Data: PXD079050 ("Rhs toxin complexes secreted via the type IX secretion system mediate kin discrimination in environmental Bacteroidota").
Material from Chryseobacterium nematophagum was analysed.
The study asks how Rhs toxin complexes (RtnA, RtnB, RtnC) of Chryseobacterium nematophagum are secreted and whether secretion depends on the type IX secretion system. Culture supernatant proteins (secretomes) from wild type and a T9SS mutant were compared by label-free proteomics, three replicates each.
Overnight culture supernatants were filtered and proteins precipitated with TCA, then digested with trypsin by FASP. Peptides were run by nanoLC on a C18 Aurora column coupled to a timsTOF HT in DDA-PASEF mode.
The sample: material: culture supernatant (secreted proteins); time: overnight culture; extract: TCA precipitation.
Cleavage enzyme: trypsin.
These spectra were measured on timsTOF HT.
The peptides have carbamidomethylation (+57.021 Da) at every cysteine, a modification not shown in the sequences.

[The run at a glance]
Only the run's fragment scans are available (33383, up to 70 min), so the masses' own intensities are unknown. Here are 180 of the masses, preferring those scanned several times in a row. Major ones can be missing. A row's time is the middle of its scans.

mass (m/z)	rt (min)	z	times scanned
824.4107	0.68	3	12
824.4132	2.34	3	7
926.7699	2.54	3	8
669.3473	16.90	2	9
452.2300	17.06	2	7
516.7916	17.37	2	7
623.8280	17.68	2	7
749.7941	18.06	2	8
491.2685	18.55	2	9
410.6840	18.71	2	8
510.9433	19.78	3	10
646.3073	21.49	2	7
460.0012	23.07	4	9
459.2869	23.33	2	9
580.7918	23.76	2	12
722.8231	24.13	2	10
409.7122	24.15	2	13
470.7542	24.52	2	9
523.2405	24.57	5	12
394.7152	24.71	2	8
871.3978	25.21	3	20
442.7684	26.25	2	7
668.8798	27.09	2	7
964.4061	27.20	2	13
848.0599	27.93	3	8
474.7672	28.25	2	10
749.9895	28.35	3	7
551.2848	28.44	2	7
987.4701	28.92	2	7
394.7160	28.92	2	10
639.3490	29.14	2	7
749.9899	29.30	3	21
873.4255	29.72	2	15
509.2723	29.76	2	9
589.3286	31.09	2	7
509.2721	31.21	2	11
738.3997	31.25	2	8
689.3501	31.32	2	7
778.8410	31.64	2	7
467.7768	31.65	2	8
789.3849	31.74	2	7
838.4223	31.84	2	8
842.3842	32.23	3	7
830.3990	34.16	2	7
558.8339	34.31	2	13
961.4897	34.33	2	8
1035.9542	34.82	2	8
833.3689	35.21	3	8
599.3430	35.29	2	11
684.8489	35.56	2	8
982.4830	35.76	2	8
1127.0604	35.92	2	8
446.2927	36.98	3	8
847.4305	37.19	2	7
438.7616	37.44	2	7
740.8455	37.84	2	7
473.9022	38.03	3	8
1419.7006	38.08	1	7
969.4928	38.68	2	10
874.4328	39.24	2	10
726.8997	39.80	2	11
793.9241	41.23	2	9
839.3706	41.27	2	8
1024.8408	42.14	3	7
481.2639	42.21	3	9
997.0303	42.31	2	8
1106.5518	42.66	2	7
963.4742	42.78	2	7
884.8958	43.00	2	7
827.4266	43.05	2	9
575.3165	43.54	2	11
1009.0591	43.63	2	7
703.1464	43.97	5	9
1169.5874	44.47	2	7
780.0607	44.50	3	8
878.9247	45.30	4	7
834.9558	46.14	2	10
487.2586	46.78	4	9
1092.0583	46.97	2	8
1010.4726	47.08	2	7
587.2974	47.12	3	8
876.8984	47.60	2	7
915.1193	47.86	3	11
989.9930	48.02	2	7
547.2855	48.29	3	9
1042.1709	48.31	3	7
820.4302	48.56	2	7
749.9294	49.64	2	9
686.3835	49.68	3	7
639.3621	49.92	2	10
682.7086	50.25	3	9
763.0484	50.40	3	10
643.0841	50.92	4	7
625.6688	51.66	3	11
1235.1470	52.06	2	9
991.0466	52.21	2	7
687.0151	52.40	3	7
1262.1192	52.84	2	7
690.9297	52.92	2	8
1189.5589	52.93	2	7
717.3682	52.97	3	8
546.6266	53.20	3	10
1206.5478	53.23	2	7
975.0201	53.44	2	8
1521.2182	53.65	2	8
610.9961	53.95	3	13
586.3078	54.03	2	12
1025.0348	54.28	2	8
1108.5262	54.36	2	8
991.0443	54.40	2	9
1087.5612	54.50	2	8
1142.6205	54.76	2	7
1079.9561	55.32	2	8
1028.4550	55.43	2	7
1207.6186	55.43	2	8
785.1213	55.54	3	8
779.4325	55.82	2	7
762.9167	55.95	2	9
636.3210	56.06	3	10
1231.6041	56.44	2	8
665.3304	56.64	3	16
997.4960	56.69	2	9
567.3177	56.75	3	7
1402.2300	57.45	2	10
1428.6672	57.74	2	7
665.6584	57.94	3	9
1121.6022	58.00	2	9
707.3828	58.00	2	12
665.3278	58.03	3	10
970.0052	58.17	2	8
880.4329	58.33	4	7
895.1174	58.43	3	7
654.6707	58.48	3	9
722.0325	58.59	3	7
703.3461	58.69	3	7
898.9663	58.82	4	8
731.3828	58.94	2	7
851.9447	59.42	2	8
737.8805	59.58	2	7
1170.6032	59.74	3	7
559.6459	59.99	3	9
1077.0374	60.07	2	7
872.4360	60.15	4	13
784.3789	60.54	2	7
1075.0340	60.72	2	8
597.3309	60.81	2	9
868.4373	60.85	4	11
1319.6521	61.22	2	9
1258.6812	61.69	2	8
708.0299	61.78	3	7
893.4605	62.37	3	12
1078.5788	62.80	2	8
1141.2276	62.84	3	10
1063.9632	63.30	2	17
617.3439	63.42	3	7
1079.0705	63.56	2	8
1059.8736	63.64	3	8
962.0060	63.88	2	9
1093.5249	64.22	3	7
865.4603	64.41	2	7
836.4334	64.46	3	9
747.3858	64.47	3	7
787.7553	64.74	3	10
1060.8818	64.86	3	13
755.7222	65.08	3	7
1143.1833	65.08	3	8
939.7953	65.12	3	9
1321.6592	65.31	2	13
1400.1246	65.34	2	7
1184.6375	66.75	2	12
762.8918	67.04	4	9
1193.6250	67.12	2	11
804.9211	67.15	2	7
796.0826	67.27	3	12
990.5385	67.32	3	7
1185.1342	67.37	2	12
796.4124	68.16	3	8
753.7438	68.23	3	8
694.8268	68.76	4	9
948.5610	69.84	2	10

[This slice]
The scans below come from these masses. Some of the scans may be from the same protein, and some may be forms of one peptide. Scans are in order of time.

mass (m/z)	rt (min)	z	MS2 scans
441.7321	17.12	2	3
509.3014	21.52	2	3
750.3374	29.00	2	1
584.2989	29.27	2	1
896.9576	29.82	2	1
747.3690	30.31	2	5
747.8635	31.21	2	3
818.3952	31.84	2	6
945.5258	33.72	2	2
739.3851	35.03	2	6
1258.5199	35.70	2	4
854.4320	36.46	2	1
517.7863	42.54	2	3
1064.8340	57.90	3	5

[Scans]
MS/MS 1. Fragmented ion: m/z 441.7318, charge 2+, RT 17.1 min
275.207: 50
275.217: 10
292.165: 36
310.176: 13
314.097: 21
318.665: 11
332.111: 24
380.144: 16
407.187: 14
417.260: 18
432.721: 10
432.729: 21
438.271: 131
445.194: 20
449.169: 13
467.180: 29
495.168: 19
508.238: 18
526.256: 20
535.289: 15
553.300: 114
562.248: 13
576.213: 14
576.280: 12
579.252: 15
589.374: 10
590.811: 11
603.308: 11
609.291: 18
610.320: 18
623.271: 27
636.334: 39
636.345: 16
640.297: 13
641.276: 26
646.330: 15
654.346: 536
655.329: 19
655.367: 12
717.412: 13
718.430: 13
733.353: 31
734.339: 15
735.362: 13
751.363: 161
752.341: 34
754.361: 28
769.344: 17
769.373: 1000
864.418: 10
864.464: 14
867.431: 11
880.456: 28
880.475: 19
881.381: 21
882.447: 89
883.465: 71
Likeliest peptide: LDTDYKK
Conf.: very strong
Other possibilities: none in contention
Protein: Beta-lactoglobulin (LGB, P02754, Bos taurus), a common contaminant
Fragment annotation:
y6	769.373
y5	654.346
y6-18	751.363
y3	438.271
y4	553.300
y2	275.207
y5-18	636.334
YK internal	292.165
y6-17	752.341
DTD internal	332.111
DTD-18 internal	314.097
precursor-18^2	432.729
b4	445.194
TDYK internal	508.238
TDY internal	380.144
y4-18	535.289

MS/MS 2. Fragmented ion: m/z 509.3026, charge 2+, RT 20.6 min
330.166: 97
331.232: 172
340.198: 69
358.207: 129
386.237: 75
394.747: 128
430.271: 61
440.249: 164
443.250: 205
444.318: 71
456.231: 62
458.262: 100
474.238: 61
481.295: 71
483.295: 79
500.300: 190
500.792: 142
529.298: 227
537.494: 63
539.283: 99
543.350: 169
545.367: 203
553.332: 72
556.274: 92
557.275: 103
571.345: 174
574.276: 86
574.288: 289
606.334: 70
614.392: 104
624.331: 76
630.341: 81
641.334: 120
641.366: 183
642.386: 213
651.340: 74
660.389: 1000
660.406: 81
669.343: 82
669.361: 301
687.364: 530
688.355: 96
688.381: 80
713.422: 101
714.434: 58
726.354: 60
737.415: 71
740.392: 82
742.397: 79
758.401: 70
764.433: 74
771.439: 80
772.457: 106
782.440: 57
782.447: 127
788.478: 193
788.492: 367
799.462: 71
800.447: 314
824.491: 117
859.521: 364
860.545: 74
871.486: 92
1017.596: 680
Likeliest peptide: GTAKDTLLAK
Conf.: very strong
Other possibilities: none in contention
Protein: Glutamate-1-semialdehyde 2,1-aminomutase (hemL, A0A3M7LBL9)
Fragment annotation:
y6	660.389
precursor	1017.596
b7	687.364
y7	788.492
y8	859.521
b8	800.447
b7-18	669.361
b6	574.288
y6-18	642.386
DTLL internal	443.250
y5	545.367
precursor-18^2	500.300
y3	331.232
precursor-17^2	500.792
b4	358.207
y7^2	394.747
a8	772.457
KDTL internal	458.262
DTL internal	330.166
b6-18	556.274
b9	871.486
y7-17^2	386.237
y4	444.318
b4-18	340.198
y8^2	430.271
b8-18	782.440

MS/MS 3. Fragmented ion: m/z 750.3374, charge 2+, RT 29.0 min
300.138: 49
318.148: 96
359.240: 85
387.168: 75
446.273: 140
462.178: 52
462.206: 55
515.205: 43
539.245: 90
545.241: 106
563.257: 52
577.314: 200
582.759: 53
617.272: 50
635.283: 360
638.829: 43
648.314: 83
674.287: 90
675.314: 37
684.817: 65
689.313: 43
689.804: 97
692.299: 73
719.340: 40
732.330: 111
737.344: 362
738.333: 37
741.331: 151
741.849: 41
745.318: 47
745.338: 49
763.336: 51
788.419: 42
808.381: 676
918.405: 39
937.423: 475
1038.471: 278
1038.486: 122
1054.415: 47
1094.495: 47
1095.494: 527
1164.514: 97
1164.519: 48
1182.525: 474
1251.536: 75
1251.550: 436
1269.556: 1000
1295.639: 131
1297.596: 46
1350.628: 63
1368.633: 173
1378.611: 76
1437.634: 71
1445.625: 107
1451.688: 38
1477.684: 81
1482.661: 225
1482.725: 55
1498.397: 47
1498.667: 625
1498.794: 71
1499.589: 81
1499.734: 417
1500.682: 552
Likeliest peptide: MVSSGTEACMSAIR
Conf.: very strong
Other possibilities: none in contention
Protein: Glutamate-1-semialdehyde 2,1-aminomutase (hemL, A0A3M7LBL9)
Fragment annotation:
y12	1269.556
y7	808.381
y10	1095.494
y8	937.423
y11	1182.525
y12-18	1251.550
y6	737.344
y12^2	635.283
y9	1038.471
y5	577.314
y13	1368.633
precursor-18^2	741.331
y4	446.273
b6-18	545.241
y11-18	1164.514
b3	318.148
y10-18^2	539.245
b7-18	674.287
y3	359.240
b4-18	387.168
b7	692.299
y13^2	684.817
y13-18	1350.628
b5	462.206
y11-18^2	582.759
b8	763.336
b3-18	300.138
b8-18	745.318
y6-18	719.340

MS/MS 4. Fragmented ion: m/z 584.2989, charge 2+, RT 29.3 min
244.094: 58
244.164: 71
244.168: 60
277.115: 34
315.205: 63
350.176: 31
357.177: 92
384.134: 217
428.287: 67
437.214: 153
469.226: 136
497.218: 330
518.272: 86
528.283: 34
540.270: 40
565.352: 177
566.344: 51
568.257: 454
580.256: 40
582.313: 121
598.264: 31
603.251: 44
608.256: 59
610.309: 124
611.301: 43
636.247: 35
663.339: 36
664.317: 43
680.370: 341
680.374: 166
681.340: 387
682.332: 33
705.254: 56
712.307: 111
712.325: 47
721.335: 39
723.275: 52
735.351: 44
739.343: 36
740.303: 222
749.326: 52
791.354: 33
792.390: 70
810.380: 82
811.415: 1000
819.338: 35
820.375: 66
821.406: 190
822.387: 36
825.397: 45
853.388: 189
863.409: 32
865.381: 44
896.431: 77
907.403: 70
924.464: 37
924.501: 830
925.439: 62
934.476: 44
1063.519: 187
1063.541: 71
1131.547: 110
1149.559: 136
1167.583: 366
Likeliest peptide: NEIMDHLAPK
Conf.: very strong
Other possibilities: none in contention
Protein: Glutamate-1-semialdehyde 2,1-aminomutase (hemL, A0A3M7LBL9)
Fragment annotation:
y7	811.415
y8	924.501
precursor	1167.583
IMDH internal	497.218
b6	740.303
MDH internal	384.134
b7	853.388
y5	565.352
y6	680.374
DHLA internal	437.214
a6	712.307
b3	357.177
y9-18^2	518.272
y2	244.164
b8-17	907.403
y4	428.287
y3	315.205
b2	244.094
b6-17	723.275
a7	825.397
b5	603.251
y6-17	663.339

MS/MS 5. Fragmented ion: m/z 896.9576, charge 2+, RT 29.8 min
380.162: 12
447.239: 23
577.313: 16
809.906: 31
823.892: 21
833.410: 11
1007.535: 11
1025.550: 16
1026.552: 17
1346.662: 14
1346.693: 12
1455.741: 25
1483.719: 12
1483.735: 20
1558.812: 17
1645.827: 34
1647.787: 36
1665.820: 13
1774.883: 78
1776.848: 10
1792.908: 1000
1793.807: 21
Likeliest peptide: FSYIEQPRPIDHYK
Conf.: strong
Other possibilities: none in contention
Protein: Chloromuconate cycloisomerase (D1632_01185, A0A3M7LGB5)
Fragment annotation:
precursor	1792.908
y13	1645.827
a12	1455.741
y3	447.239
b13^2	823.892
b12	1483.735
y8 13C	1026.552
y12	1558.812
y8	1025.550
y9^2	577.313
b11	1346.662
b3-18	380.162
y8-18	1007.535

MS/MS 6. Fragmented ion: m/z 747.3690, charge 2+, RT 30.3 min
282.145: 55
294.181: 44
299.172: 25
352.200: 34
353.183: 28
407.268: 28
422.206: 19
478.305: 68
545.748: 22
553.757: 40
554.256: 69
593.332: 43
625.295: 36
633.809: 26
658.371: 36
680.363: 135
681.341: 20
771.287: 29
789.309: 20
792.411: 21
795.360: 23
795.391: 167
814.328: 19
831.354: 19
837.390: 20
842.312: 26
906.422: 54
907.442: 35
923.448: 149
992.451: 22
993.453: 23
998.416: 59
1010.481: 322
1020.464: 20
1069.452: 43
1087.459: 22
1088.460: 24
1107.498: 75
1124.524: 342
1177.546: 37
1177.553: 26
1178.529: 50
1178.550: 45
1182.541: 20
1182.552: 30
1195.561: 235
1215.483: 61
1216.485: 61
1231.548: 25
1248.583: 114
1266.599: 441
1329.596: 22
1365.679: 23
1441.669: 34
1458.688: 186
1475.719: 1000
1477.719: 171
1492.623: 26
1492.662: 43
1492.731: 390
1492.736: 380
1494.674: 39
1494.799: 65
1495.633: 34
Likeliest peptide: QVAANSQDSDALFK
Conf.: very strong
Other possibilities: none in contention
Protein: Tetratricopeptide repeat protein (D1632_17585, A0A3M7L824)
Fragment annotation:
y12	1266.599
y10	1124.524
y9	1010.481
y11	1195.561
y7	795.391
y8	923.448
y6	680.363
y12-18	1248.583
y10-17	1107.498
b6-17	554.256
y4	478.305
b10-18	998.416
b3-17	282.145
y8-17	906.422
y11-17	1178.529
y11-18 13C	1178.550
y2	294.181
y5	593.332
b11-18	1069.452
y10-18^2	553.757
y11-18	1177.546
y12-17^2	625.295
b4-18	352.200
y3	407.268
b4-17	353.183
y12^2	633.809
b3	299.172
b11 13C	1088.460
y9-17	993.453
y13	1365.679
b11	1087.459
b12-18	1182.541

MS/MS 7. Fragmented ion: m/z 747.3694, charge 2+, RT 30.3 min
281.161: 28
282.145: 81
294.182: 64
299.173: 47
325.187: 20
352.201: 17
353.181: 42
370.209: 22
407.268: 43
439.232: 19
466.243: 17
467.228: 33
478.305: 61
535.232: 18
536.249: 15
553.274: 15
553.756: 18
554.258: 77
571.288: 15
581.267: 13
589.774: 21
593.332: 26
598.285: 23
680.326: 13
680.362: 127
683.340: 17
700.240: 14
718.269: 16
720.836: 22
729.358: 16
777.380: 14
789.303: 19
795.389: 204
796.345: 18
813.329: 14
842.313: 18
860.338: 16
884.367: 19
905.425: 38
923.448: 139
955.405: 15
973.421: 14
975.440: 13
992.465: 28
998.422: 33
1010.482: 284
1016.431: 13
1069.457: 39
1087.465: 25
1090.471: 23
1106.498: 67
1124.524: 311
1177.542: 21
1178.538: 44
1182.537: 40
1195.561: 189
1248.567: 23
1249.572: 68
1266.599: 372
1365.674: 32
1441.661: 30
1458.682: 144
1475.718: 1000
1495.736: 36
Same precursor as scan 6 and at about the same time. Recurring here: scan 6's y6, y7, y8, y9, y10, y11, y12 and y13.
Likeliest peptide: QVAANSQDSDALFK
Conf.: very strong
Other possibilities: none in contention
Protein: Tetratricopeptide repeat protein (D1632_17585, A0A3M7L824)
Fragment annotation:
y12	1266.599
y10	1124.524
y9	1010.482
y7	795.389
y11	1195.561
y8	923.448
y6	680.362
b3-17	282.145
b6-17	554.258
y12-17	1249.572
y2	294.182
y4	478.305
b3	299.173
y11-17	1178.538
y3	407.268
b4-17	353.181
b12-18	1182.537
b11-18	1069.457
b5-17	467.228
b10-18	998.422
y13	1365.674
y9-18	992.465
b3-18	281.161
y5	593.332
b11	1087.465
y11^2	598.285
b4	370.209
y11-18	1177.542
y11-17^2	589.774
y10-18^2	553.756
b4-18	352.201
y13^2	683.340
b5-18	466.243
b6	571.288
b6-18	553.274
y7-18	777.380
b10	1016.431

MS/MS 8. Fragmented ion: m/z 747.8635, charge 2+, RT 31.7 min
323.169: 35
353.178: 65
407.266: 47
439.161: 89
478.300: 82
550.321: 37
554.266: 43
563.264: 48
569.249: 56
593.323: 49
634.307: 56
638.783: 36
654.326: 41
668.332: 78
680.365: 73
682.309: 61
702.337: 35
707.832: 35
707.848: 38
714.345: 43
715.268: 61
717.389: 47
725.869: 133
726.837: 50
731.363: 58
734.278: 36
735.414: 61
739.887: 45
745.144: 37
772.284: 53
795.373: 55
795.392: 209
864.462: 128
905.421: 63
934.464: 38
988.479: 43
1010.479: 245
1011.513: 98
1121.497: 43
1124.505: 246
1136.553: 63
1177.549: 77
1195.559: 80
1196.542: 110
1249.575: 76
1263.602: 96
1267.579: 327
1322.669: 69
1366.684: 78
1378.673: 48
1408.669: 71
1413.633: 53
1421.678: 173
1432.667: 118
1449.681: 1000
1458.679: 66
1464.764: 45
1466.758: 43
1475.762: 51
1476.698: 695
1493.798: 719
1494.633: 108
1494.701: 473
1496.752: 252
Against scan 7, this peptide measures about 0.99 Da heavier. Shared peaks include scan 7's y3, y4, y5, y6, y7, y9, y10 and y11.
Likeliest peptide: Q[Deamidated]VAANSQDSDALFK
Conf.: moderate
Other possibilities: QVAANSQDSDALFK selected as M+1, very weak; QVAAN[Deamidated]SQDSDALFK, very weak
Protein: Tetratricopeptide repeat protein (D1632_17585, A0A3M7L824)
Fragment annotation (top candidate):
precursor	1494.701
y10	1124.505
y9	1010.479
y7	795.392
y4	478.300
y11	1195.559
y11-18	1177.549
y12-17	1249.575
y6	680.365
b4-18	353.178
y8-18	905.421
b7-18	682.309
y5	593.323
y3	407.266
b6-18	554.266

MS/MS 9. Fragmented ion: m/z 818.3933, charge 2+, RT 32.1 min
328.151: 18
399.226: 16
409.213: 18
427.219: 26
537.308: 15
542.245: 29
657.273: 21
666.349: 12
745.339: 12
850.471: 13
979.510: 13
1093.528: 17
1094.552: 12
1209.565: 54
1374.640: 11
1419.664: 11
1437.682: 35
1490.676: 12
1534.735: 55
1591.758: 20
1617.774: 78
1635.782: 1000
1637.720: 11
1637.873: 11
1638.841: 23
Likeliest peptide: TPEVDDEALEKFDK
Conf.: very strong
Other possibilities: none in contention
Protein: Beta-lactoglobulin (LGB, P02754, Bos taurus), a common contaminant
Fragment annotation:
precursor	1635.782
y13	1534.735
y10	1209.565
y12	1437.682
b5	542.245
b4	427.219
b6	657.273
b3	328.151
y3	409.213
a4	399.226
y4	537.308
y8	979.510
y7	850.471
y5	666.349
b13^2	745.339
y9	1094.552
b12	1374.640
y12-18	1419.664

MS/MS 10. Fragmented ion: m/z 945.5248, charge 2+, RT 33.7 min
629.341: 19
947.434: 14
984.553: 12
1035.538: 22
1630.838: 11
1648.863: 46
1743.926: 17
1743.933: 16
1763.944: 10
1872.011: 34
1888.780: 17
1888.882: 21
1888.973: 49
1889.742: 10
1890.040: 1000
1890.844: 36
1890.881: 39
Likeliest peptide: KLHSYLIELNSSGSTIK
Conf.: strong
Other possibilities: none in contention
Protein: Uncharacterized protein (D1632_10700, A0A3M7LEZ9)
Fragment annotation:
precursor	1890.040
y15	1648.863
y10	1035.538
b5	629.341
b16	1743.926
b8	984.553
b15	1630.838

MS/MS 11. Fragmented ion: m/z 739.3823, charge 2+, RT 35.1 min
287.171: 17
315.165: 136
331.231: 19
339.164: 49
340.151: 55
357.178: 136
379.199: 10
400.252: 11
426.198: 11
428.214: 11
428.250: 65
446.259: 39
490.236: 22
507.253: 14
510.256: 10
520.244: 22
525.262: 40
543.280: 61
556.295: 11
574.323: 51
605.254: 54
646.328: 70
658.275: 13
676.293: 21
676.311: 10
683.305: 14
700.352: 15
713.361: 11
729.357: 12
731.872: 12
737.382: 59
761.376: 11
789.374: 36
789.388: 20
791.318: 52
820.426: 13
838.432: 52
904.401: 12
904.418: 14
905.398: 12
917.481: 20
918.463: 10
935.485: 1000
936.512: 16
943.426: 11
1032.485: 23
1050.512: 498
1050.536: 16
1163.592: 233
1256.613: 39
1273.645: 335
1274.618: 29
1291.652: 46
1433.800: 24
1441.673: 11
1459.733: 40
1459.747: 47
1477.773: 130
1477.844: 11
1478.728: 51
Likeliest peptide: SVQLDPTYQDAIK
Conf.: very strong
Other possibilities: none in contention
Protein: Tetratricopeptide repeat protein (D1632_17585, A0A3M7L824)
Fragment annotation:
y8	935.485
y9	1050.512
y11-18	1273.645
y10	1163.592
b3	315.165
QLD internal	357.178
y11^2	646.328
b4	428.250
b5	543.280
y6	737.382
PTYQD internal	605.254
y7	838.432
y5	574.323
y11	1291.652
b5-18	525.262
y4	446.259
y11-17	1274.618
b9	1032.485
PTYQDA internal	676.293
y8-18	917.481
y3	331.231
a3	287.171
y7-18	820.426
QDAI internal	428.214
a4	400.252
y8-17	918.463

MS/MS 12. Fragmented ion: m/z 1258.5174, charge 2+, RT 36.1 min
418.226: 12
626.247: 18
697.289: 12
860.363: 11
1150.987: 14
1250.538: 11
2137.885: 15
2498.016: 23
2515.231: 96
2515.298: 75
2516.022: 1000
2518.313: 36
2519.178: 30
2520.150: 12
Likeliest peptide: unidentified

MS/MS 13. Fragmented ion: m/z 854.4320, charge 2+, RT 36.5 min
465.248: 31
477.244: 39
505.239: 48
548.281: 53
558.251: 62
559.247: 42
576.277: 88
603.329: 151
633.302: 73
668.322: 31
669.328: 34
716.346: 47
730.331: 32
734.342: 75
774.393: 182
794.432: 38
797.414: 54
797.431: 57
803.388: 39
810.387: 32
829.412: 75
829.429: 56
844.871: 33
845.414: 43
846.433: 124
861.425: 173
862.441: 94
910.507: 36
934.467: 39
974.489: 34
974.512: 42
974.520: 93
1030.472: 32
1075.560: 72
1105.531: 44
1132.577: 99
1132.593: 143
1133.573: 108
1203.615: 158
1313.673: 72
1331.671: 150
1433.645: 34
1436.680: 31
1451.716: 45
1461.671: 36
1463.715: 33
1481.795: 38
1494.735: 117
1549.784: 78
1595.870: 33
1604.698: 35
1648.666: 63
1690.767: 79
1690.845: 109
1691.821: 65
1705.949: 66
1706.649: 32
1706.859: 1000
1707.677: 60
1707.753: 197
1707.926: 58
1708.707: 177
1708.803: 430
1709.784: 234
Likeliest peptide: GGVYQAGTLSGNPLAM[Oxidation]R
Conf.: very strong
Other possibilities: none in contention
Protein: Glutamate-1-semialdehyde 2,1-aminomutase (hemL, A0A3M7LBL9)
Fragment annotation:
y7	774.393
y8	861.425
y12	1203.615
y5	603.329
y13	1331.671
y14	1494.735
y11 13C	1133.573
y11	1132.577
b6	576.277
b8	734.342
b7	633.302
y10	1075.560
y13-18	1313.673
y8-64	797.431
b9-18	829.429
y15^2	797.414
a6	548.281
b5	505.239
b8-18	716.346
b12	1105.531
precursor-18^2	845.414
b6-17	559.247
y9	974.512
a5	477.244
b10	934.467
y9-64	910.507

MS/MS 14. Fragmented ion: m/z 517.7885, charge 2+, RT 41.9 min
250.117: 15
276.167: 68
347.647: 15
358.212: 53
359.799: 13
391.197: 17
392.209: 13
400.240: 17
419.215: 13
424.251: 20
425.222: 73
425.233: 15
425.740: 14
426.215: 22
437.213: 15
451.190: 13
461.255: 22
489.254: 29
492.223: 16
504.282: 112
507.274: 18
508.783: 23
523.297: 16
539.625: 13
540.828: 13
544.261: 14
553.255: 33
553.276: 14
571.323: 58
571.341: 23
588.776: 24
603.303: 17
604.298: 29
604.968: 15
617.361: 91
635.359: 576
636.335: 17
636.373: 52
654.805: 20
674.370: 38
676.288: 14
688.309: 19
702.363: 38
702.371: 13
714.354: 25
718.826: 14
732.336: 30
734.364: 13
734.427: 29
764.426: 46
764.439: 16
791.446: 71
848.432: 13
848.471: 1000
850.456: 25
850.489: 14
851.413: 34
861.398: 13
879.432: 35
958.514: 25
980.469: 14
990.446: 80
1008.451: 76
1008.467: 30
Likeliest peptide: SVGGVPIFMK
Conf.: very strong
Other possibilities: none in contention
Protein: Glutamate-1-semialdehyde 2,1-aminomutase (hemL, A0A3M7LBL9)
Fragment annotation:
y8	848.471
y5	635.359
y3	425.222
y7	791.446
PIF internal	358.212
y6	734.427
PIFM internal	489.254
precursor-18^2	508.783

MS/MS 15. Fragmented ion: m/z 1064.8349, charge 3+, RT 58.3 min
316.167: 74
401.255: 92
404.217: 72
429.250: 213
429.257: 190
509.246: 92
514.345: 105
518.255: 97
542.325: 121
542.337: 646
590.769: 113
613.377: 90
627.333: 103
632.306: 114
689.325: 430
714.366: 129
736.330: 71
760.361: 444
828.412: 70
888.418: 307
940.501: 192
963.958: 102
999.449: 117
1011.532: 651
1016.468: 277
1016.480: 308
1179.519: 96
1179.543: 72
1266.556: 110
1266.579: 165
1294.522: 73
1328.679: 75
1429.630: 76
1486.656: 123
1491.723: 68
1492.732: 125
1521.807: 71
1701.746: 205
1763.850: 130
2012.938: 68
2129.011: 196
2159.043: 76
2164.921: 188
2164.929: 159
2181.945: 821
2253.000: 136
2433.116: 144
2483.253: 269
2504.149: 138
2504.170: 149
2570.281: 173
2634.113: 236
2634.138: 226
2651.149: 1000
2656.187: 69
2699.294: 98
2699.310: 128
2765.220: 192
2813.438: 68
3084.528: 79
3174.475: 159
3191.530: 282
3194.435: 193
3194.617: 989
Likeliest peptide: MIALLPDWAPGYYSQGYSYQQAGNNDAAK
Conf.: very strong
Other possibilities: none in contention
Protein: Tetratricopeptide repeat protein (D1632_17585, A0A3M7L824)
Fragment annotation:
y24	2651.149
y20	2181.945
b9	1011.532
b5	542.337
y8	760.361
y7	689.325
y10	1016.480
y9	888.418
y24-17	2634.113
b4	429.250
y16	1701.746
b8	940.501
y20-17	2164.921
y12	1266.579
b21	2433.116
b22	2504.149
y21	2253.000
b16	1763.850
y14	1486.656
y10-17	999.449
y6	632.306
a5	514.345
y5	518.255
a4	401.255
y13	1429.630
b12	1328.679
b3	316.167
y4	404.217
y11	1179.543
b13	1491.723

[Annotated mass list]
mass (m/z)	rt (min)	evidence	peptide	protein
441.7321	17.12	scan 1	LDTDYKK	LGB of Bos taurus, a contaminant
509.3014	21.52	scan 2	GTAKDTLLAK	hemL
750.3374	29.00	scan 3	MVSSGTEACMSAIR	hemL
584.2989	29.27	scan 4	NEIMDHLAPK	hemL
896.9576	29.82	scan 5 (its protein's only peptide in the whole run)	FSYIEQPRPIDHYK	Chloromuconate cycloisomerase (A0A3M7LGB5) (rests on one peptide)
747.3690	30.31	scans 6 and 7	QVAANSQDSDALFK	Tetratricopeptide repeat protein (A0A3M7L824)
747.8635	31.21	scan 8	Q[Deamidated]VAANSQDSDALFK (modification uncertain)	Tetratricopeptide repeat protein (A0A3M7L824)
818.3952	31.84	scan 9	TPEVDDEALEKFDK	LGB of Bos taurus, a contaminant
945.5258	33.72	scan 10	KLHSYLIELNSSGSTIK	Uncharacterized protein (A0A3M7LEZ9)
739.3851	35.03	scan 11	SVQLDPTYQDAIK	Tetratricopeptide repeat protein (A0A3M7L824)
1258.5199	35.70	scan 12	not assigned	-
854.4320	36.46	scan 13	GGVYQAGTLSGNPLAM[Oxidation]R	hemL
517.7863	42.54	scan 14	SVGGVPIFMK	hemL
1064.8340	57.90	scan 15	MIALLPDWAPGYYSQGYSYQQAGNNDAAK	Tetratricopeptide repeat protein (A0A3M7L824)

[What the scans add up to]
- Scans 1 and 9: 2 peptides of Beta-lactoglobulin (LGB, P02754, Bos taurus), a common contaminant. These scans cover residues 111-117 and 141-154 of its 178 residues.
- Scans 2, 3, 4, 13 and 14: 5 peptides of Glutamate-1-semialdehyde 2,1-aminomutase (hemL, A0A3M7LBL9). These scans cover residues 30-39, 113-126, 173-182 and 282-308 of its 427 residues.
- Scans 6, 7, 8, 11 and 15: 3 peptides of Tetratricopeptide repeat protein (D1632_17585, A0A3M7L824). These scans cover residues 420-433, 454-482 and 530-542 of its 549 residues.